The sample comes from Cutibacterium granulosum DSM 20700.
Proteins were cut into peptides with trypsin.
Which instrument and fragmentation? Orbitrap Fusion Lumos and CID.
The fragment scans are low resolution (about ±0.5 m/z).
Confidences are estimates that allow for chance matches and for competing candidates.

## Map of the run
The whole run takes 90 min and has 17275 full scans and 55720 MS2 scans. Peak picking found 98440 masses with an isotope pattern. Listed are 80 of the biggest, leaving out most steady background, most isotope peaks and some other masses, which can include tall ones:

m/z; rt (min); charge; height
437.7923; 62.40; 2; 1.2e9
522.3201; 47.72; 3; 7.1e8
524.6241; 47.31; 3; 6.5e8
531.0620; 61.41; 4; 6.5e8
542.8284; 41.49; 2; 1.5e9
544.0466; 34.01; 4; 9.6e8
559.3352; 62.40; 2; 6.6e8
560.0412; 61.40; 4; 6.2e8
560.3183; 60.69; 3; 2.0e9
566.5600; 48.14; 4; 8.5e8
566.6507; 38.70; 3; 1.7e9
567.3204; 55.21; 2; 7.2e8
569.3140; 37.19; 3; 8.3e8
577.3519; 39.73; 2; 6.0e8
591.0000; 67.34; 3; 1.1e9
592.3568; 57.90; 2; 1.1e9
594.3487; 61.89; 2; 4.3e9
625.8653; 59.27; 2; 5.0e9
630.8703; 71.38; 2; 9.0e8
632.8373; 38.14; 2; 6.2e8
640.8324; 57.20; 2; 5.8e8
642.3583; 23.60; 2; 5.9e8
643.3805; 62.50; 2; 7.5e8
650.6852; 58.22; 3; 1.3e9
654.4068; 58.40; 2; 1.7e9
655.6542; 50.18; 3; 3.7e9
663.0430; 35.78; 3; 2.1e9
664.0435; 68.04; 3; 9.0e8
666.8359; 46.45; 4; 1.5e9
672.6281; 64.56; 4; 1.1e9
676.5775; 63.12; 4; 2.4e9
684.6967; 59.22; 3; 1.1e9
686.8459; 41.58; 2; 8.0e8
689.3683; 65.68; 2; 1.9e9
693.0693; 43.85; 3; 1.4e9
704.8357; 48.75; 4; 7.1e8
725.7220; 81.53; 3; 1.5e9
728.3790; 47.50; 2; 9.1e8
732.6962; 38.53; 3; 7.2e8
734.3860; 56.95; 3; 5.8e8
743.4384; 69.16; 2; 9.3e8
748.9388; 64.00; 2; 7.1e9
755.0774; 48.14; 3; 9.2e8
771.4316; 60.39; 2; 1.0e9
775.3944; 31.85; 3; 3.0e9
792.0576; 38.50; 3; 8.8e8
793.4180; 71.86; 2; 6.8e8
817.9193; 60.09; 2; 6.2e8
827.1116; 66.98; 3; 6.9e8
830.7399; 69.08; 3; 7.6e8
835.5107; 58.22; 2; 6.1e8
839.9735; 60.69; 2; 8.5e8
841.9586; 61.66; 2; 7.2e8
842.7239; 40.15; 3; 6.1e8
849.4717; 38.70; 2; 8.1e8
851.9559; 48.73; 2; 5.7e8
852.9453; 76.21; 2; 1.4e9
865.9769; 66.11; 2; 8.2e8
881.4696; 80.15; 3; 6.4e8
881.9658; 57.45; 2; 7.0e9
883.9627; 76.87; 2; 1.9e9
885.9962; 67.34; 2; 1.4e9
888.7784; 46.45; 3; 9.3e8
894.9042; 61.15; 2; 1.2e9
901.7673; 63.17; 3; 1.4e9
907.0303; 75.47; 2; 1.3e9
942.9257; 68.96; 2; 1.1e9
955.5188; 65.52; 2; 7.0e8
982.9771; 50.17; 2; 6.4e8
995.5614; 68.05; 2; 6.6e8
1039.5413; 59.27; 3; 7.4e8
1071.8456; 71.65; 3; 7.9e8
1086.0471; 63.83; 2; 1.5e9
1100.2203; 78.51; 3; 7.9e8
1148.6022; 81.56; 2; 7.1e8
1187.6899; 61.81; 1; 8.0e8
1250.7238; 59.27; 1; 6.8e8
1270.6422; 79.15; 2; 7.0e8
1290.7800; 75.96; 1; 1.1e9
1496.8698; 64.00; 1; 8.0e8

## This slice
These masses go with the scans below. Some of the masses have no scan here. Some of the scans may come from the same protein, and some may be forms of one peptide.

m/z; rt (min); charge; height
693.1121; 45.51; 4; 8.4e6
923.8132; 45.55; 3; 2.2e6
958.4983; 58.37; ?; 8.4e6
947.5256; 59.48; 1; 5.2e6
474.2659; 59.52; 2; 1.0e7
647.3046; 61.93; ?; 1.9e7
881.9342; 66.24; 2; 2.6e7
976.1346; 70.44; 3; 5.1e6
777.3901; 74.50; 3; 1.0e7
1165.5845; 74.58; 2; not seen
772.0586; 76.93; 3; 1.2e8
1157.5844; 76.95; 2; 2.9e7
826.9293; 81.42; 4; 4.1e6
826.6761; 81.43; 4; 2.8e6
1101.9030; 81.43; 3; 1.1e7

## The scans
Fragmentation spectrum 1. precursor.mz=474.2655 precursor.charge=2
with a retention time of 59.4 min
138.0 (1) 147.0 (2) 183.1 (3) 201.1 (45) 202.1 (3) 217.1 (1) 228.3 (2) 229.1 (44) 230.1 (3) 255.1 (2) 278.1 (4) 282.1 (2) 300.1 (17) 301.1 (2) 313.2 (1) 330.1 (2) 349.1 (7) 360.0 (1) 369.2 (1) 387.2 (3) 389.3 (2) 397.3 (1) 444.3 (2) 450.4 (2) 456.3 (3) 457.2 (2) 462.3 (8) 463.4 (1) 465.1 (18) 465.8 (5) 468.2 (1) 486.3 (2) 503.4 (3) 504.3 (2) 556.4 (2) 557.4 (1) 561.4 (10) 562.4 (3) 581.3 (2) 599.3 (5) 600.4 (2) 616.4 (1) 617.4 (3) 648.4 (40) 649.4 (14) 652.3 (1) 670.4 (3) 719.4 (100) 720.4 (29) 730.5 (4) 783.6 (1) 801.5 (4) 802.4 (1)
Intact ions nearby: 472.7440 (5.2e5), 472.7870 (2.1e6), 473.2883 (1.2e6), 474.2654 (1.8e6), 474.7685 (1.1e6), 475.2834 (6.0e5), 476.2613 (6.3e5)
Top hit: DLASVLAMK (confidence 0.99)
Source protein: Glycosyltransferase family 1 protein (L860_04240, A0A9X5LUZ8)
Assigned peaks: y2 +MK (278.1); y3 +A (349.1); y4 +L (462.3); y5 +V (561.4); y6 +S (648.4); y7 +A (719.4); b2 +DL (229.1); b3 +A (300.1); b4 +S (387.2); b5 +V (486.3); b6 +L (599.3); b7 +A (670.4); b8 +M (801.5); b3-H2O (282.1); a2 (201.1); parent-H2O(2+) (465.1); y4+i (463.4); y5+i (562.4); b6+i (600.4); y6+i (649.4); y7+i (720.4); b8+i (802.4)

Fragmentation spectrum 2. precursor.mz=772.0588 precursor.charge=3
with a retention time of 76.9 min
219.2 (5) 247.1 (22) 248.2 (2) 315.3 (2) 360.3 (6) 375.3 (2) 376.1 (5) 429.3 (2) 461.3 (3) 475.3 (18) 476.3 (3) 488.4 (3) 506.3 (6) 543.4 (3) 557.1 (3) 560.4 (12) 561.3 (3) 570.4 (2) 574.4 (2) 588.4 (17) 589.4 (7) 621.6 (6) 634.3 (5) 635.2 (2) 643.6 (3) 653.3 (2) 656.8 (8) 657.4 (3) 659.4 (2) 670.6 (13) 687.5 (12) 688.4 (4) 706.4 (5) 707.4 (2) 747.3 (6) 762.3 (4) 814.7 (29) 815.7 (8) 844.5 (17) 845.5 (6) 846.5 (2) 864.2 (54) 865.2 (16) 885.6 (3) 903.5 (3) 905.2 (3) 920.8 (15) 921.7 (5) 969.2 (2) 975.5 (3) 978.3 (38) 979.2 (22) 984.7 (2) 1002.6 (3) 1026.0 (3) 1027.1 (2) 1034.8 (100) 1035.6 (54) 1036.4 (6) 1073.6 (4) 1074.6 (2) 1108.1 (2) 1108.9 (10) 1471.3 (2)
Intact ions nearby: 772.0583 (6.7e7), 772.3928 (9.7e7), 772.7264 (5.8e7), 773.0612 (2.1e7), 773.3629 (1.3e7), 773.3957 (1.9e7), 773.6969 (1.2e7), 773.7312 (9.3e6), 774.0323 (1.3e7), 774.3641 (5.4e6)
Top hit: VFLDIVSEVAEHMPLQMEAR (confidence 0.99)
Source protein: Glycosyltransferase family 1 protein (L860_04240, A0A9X5LUZ8)
Assigned peaks: y3 +EAR (375.3); y4 +M (506.3); y5 +Q (634.3); y6 +L (747.3); y7 +P (844.5); y8 +M (975.5); y10(2+) +EH (621.6); y11(2+) +A (656.8); y12(2+) +V (706.4); y14(2+) +SE (814.7); y15(2+) +V (864.2); y16(2+) +I (920.8); y17(2+) +D (978.3); y18(2+) +L (1034.8); b2 +VF (247.1); b3 +L (360.3); b4 +D (475.3); b5 +I (588.4); b6 +V (687.5); b8 +SE (903.5); b9 +V (1002.6); b10 +A (1073.6); b12(2+) +EH (670.6); b16(2+) (905.2); b8-H2O (885.6); a2 (219.2); a5 (560.4); a6 (659.4); b4+i (476.3); b5+i (589.4); y5+i (635.2); b6+i (688.4); y7+i (845.5); b10+i (1074.6)

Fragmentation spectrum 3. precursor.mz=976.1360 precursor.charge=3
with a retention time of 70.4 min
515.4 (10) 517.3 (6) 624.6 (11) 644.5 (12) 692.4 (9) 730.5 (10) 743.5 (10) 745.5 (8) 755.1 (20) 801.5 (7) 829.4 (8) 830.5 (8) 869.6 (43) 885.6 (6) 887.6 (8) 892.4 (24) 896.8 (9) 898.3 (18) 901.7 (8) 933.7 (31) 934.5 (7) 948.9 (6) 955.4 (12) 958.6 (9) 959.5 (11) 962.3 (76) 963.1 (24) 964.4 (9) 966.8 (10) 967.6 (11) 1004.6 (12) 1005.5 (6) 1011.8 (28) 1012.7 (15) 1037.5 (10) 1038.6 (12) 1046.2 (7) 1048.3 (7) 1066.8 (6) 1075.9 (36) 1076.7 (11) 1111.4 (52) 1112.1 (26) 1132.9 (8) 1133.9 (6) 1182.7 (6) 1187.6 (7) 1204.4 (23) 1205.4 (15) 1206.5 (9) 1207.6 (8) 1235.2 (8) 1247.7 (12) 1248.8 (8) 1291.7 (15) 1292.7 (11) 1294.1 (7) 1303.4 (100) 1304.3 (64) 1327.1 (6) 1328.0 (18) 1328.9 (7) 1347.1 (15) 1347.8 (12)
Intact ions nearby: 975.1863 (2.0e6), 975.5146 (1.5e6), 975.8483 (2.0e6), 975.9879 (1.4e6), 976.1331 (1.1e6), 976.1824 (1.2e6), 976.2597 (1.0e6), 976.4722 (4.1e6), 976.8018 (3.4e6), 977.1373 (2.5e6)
Top hit: M(ox)SSPTWAQVGPLFGEREEYWEALAR (confidence 0.99)
Source protein: Glycosyltransferase family 1 protein (L860_04240, A0A9X5LUZ8)
Assigned peaks: y6 (745.5); y8 +EY (1037.5); y12(2+) (755.1); y15(2+) +PLF (933.7); y16(2+) +G (962.3); y17(2+) +V (1011.8); y18(2+) +Q (1075.9); y19(2+) +A (1111.4); y20(2+) +W (1204.4); y22(2+) +PT (1303.4); y22(3+) (869.6); y23(2+) +S (1347.1); y23(3+) (898.3); b9 (1004.6); y22-H2O(2+) (1294.1); b9+i (1005.5)

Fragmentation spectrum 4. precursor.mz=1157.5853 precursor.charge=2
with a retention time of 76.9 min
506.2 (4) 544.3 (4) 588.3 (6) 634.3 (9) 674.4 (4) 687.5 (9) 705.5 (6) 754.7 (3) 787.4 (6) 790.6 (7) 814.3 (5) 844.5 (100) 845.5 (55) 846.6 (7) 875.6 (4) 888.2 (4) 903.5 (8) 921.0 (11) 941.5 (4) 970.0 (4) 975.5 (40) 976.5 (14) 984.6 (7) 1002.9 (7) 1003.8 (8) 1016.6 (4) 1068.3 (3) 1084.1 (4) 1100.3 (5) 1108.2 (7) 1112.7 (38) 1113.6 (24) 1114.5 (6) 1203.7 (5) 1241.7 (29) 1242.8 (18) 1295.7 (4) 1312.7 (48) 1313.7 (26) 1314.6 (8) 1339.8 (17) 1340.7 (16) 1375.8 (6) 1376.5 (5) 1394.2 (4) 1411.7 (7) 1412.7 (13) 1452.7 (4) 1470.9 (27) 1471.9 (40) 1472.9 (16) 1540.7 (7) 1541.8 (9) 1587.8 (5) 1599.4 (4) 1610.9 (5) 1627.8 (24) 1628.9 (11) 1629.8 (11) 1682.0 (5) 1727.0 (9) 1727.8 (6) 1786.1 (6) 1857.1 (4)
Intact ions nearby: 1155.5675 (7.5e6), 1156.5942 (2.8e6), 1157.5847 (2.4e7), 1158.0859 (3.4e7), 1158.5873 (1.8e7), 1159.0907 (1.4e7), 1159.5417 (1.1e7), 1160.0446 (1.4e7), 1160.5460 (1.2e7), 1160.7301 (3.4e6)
The same neutral mass as scan 2, in a different charge state and at about the same time. Recurring here: that scan's b5, b6, b8, y4, y5, y7 and y8.
Top hit: VFLDIVSEVAEHMPLQMEAR (confidence 0.99)
Source protein: Glycosyltransferase family 1 protein (L860_04240, A0A9X5LUZ8)
Assigned peaks: y4 (506.2); y5 +Q (634.3); y7 +PL (844.5); y8 +M (975.5); y9 +H (1112.7); y10 +E (1241.7); y11 +A (1312.7); y12 +V (1411.7); y13 +E (1540.7); y14 +S (1627.8); y15 +V (1727.0); y19(2+) (1108.2); b5 (588.3); b6 +V (687.5); b8 +SE (903.5); b12 (1339.8); b13 +M (1470.9); y11-NH3 (1295.7); y14-NH3 (1610.9); b9-H2O (984.6); b13-H2O (1452.7); a8 (875.6); y7+i (845.5); y8+i (976.5); y9+i (1113.6); y10+i (1242.8); y11+i (1313.7); b12+i (1340.7); y14+i (1628.9); y15+i (1727.8)

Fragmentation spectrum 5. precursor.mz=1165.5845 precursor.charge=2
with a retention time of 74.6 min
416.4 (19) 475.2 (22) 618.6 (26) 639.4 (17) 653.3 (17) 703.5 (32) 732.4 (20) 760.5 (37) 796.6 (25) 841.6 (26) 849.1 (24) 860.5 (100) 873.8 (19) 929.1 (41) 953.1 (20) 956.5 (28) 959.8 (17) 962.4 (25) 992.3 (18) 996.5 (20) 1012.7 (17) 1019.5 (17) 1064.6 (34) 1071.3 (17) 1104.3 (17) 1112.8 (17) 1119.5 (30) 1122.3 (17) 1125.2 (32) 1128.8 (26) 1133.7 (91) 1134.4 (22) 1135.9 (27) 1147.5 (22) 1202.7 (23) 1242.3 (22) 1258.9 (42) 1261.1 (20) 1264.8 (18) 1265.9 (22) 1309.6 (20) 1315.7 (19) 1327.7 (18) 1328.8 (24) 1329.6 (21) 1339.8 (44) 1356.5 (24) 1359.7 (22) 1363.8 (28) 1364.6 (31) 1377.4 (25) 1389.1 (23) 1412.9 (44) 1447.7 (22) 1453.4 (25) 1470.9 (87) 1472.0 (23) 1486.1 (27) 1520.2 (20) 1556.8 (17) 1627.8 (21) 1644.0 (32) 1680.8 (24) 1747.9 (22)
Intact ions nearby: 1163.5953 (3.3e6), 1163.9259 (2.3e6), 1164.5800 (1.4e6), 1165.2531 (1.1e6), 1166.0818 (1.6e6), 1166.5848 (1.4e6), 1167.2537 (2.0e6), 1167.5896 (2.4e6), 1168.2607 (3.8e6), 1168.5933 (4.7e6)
Compared with scan 4, the neutral mass is about 16.00 Da heavier. Recurring here: scan 4's b12 and b13. Shifted by that mass: that scan's y7 to 860.5, y9 to 1128.8, y11 to 1328.8, y13 to 1556.8, y14 to 1644.0.
Top hit: VFLDIVSEVAEHMPLQM(ox)EAR (confidence 0.90)
Source protein: Glycosyltransferase family 1 protein (L860_04240, A0A9X5LUZ8)
Assigned peaks: y7 (860.5); y9 +HM (1128.8); y11 +AE (1328.8); y13 +EV (1556.8); y14 +S (1644.0); b4 (475.2); b11 (1202.7); b12 +H (1339.8); b13 +M (1470.9); b13+i (1472.0)

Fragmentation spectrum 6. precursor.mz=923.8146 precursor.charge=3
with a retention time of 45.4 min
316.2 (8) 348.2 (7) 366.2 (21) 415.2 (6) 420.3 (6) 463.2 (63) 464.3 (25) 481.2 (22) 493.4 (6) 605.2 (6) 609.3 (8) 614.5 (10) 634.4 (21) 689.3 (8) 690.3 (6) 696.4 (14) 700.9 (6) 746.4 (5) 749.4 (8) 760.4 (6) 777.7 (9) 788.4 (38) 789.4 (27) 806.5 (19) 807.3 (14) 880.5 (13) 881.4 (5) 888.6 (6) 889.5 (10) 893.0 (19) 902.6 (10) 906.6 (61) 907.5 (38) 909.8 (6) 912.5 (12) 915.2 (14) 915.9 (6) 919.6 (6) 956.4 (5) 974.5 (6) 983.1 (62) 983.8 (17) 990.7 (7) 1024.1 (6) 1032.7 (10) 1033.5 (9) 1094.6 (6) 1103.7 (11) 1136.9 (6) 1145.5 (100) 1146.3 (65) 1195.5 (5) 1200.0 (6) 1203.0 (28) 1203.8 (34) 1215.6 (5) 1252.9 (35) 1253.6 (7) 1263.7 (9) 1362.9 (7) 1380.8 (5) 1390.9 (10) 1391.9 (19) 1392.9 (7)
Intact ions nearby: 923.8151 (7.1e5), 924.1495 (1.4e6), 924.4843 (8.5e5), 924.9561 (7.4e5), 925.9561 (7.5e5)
Top hit: EHVDPEVPTVLYPSIHLNDNKQPK (confidence 0.90)
Source protein: Glycosyltransferase family 1 protein (L860_04240, A0A9X5LUZ8)
Assigned peaks: y5 (614.5); y8 +LND (956.4); y12 (1390.9); y13(2+) +Y (777.7); y20(2+) (1145.5); y21(2+) +D (1203.0); b3 +EHV (366.2); b4 +D (481.2); b7 +PEV (806.5); b10 +PTV (1103.7); b21(2+) (1200.0); b22(2+) +Q (1263.7); b3-H2O (348.2); b4-H2O (463.2); b6-H2O (689.3); b7-H2O (788.4); b4-H2O+i (464.3)

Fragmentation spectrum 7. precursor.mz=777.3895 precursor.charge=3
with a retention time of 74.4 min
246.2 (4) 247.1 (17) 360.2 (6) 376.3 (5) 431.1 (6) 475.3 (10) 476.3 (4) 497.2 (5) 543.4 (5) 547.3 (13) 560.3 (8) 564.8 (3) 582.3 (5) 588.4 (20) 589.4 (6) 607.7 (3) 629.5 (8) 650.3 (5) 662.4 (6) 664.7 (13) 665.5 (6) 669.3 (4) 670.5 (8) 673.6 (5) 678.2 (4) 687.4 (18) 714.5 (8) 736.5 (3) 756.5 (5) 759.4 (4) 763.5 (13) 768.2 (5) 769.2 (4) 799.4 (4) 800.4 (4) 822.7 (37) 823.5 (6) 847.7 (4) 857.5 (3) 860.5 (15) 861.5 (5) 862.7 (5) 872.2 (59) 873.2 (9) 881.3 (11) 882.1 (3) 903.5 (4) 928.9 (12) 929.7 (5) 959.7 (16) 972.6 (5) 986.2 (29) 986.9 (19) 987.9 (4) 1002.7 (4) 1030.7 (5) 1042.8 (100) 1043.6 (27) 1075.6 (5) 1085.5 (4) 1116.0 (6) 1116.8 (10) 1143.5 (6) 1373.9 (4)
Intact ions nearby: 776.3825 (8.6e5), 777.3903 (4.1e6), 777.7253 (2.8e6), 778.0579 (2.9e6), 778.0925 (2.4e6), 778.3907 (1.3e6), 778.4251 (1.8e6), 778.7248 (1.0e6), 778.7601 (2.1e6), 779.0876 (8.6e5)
Relative to scan 4, the neutral mass is about 15.99 Da heavier. The peaks in common include scan 4's b5, b6 and b8. Moved by the same mass, divided by the ion's charge: scan 4's y5 to 650.3, y7 to 860.5, y19(2+) to 1116.0.
Top hit: VFLDIVSEVAEHMPLQM(ox)EAR (confidence 0.99)
Source protein: Glycosyltransferase family 1 protein (L860_04240, A0A9X5LUZ8)
Assigned peaks: y2 +AR (246.2); y5 +QM(ox)E (650.3); y6 +L (763.5); y7 +P (860.5); y9(2+) +HM (564.8); y10(2+) +E (629.5); y11(2+) +A (664.7); y12(2+) +V (714.5); y14(2+) +SE (822.7); y15(2+) +V (872.2); y16(2+) +I (928.9); y17(2+) +D (986.2); y18(2+) +L (1042.8); y19(2+) +F (1116.0); b2 +VF (247.1); b3 +L (360.2); b4 +D (475.3); b5 +I (588.4); b6 +V (687.4); b8 +SE (903.5); b9 +V (1002.7); b12(2+) +AEH (670.5); b6-H2O (669.3); b7-H2O (756.5); a5 (560.3); b4+i (476.3); b5+i (589.4); y7+i (861.5)

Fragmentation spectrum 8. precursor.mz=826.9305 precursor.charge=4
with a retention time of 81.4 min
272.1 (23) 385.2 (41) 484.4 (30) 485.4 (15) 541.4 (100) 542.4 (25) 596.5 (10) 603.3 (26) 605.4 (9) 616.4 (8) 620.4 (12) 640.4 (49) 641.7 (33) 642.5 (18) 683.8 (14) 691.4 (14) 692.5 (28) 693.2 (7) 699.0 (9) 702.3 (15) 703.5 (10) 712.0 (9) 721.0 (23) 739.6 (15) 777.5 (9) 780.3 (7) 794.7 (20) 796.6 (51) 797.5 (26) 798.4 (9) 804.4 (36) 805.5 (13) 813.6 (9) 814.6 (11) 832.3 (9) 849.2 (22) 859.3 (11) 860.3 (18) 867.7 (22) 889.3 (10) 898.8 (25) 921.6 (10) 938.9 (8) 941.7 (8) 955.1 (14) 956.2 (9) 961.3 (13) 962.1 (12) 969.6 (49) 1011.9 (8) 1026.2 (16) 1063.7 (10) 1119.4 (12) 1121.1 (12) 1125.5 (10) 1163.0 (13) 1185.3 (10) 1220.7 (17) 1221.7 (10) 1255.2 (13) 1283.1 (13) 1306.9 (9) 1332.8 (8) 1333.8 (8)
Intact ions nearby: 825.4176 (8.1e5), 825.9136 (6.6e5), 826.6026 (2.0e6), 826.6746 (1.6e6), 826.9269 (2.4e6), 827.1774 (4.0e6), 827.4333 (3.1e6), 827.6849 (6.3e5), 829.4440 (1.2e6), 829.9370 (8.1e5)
Top hit: TTAFLATAKDEAYGFEYMEALLAGVVGVLPR picked at isotope +1 (confidence 0.99)
Source protein: Glycosyltransferase family 1 protein (L860_04240, A0A9X5LUZ8)
Assigned peaks: y2 +PR (272.1); y3 +L (385.2); y4 +V (484.4); y5 +G (541.4); y6 +V (640.4); y7 +V (739.6); y8 +G (796.6); y9 +A (867.7); y18(2+) (961.3); b6 (605.4); b8 +TA (777.5); b12 (1220.7); b13(2+) +Y (692.5); b14(2+) +G (721.0); b24(2+) (1283.1); b25(2+) +V (1332.8); y15(2+) or b15(2+) (794.7); y16(2+) or b16(2+) (859.3); y5+i (542.4); y8+i (797.5); b12+i (1221.7)

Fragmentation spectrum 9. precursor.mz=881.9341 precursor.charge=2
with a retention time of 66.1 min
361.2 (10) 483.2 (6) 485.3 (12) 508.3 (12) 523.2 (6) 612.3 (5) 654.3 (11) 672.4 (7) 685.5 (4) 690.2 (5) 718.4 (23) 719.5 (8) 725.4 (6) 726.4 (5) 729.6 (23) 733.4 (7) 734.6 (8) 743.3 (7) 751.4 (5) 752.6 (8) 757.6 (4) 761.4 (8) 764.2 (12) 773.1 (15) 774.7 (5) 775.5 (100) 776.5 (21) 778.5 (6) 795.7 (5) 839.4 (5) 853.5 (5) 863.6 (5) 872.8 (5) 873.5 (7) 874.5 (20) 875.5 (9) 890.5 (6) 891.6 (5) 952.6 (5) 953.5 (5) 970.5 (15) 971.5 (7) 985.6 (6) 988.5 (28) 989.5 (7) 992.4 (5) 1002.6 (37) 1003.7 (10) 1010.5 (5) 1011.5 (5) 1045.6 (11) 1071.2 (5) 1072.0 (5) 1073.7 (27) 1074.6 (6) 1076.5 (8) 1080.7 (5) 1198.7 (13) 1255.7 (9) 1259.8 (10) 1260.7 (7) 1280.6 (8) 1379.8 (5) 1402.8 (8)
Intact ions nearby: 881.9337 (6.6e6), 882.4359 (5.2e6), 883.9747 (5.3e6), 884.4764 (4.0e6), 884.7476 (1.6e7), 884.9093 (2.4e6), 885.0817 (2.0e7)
Top hit: MSSPTWAQVGPLFGER (confidence 0.99)
Source protein: Glycosyltransferase family 1 protein (L860_04240, A0A9X5LUZ8)
Assigned peaks: y3 +GER (361.2); y4 +F (508.3); y6 +PL (718.4); y7 +G (775.5); y8 +V (874.5); y9 +Q (1002.6); y10 +A (1073.7); y11 +W (1259.8); y13(2+) +PT (729.6); y14(2+) +S (773.1); b6 (690.2); b7 +A (761.4); b9 +QV (988.5); b10 +G (1045.6); b12 +PL (1255.7); b13 +F (1402.8); y9-NH3 (985.6); y14-H2O(2+) (764.2); b6-H2O (672.4); b7-H2O (743.3); b9-H2O (970.5); a7 (733.4); y6+i (719.5); y7+i (776.5); y8+i (875.5); b9+i (989.5); y9+i (1003.7); y10+i (1074.6); y11+i (1260.7)

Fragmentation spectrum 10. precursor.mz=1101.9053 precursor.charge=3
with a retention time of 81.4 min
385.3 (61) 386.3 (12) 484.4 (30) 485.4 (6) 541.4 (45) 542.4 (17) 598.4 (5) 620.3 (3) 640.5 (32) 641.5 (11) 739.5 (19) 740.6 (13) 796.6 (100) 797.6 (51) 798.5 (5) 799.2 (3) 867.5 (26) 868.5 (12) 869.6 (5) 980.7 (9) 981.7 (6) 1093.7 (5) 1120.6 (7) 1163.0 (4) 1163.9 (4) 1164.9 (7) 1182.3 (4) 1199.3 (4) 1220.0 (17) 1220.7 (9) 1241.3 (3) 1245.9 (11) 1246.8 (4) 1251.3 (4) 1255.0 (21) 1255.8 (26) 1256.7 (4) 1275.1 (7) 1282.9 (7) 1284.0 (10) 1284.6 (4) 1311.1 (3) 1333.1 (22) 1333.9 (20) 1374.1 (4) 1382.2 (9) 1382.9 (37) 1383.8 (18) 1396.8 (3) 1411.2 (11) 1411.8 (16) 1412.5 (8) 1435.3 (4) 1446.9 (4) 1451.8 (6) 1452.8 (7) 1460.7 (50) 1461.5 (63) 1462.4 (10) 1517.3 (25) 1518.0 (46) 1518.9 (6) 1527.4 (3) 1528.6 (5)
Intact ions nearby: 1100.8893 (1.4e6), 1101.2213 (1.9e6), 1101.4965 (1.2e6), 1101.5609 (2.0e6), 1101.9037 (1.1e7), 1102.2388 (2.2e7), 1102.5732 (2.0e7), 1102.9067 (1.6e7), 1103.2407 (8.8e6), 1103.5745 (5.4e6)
Top hit: TTAFLATAKDEAYGFEYMEALLAGVVGVLPR (confidence 0.90)
Source protein: Glycosyltransferase family 1 protein (L860_04240, A0A9X5LUZ8)
Assigned peaks: y3 +LPR (385.3); y4 +V (484.4); y5 +G (541.4); y6 +V (640.5); y7 +V (739.5); y8 +G (796.6); y9 +A (867.5); y10 +L (980.7); y11 +L (1093.7); y12 +A (1164.9); b12 (1220.7); b25(2+) (1333.1); b26(2+) +V (1382.2); b27(2+) +G (1411.2); b29(2+) +VL (1517.3); b23-H2O(2+) (1245.9); b23(2+) or y23-H2O(2+) (1255.0); y3+i (386.3); y4+i (485.4); y5+i (542.4); y6+i (641.5); y8+i (797.6); y9+i (868.5); y10+i (981.7)

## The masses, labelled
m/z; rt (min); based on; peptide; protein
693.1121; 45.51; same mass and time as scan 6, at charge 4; EHVDPEVPTVLYPSIHLNDNKQPK; Glycosyltransferase family 1 protein (A0A9X5LUZ8)
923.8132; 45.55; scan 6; EHVDPEVPTVLYPSIHLNDNKQPK; Glycosyltransferase family 1 protein (A0A9X5LUZ8)
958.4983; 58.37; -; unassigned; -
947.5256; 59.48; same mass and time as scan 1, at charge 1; DLASVLAMK; Glycosyltransferase family 1 protein (A0A9X5LUZ8)
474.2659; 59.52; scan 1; DLASVLAMK; Glycosyltransferase family 1 protein (A0A9X5LUZ8)
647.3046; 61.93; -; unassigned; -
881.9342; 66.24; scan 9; MSSPTWAQVGPLFGER; Glycosyltransferase family 1 protein (A0A9X5LUZ8)
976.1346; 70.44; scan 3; M(ox)SSPTWAQVGPLFGEREEYWEALAR; Glycosyltransferase family 1 protein (A0A9X5LUZ8)
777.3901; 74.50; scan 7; VFLDIVSEVAEHMPLQM(ox)EAR; Glycosyltransferase family 1 protein (A0A9X5LUZ8)
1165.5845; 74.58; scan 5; VFLDIVSEVAEHMPLQM(ox)EAR; Glycosyltransferase family 1 protein (A0A9X5LUZ8)
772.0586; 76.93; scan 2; VFLDIVSEVAEHMPLQMEAR; Glycosyltransferase family 1 protein (A0A9X5LUZ8)
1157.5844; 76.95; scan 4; VFLDIVSEVAEHMPLQMEAR; Glycosyltransferase family 1 protein (A0A9X5LUZ8)
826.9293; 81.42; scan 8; TTAFLATAKDEAYGFEYMEALLAGVVGVLPR picked at isotope +1; Glycosyltransferase family 1 protein (A0A9X5LUZ8)
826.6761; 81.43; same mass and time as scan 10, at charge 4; TTAFLATAKDEAYGFEYMEALLAGVVGVLPR; Glycosyltransferase family 1 protein (A0A9X5LUZ8)
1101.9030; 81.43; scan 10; TTAFLATAKDEAYGFEYMEALLAGVVGVLPR; Glycosyltransferase family 1 protein (A0A9X5LUZ8)

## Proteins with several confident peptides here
- Scans 1, 2, 3, 4, 5, 6, 7, 8, 9 and 10: 6 peptides of Glycosyltransferase family 1 protein (L860_04240, A0A9X5LUZ8). These scans cover residues 166-209 and 214-278 of its 357 residues.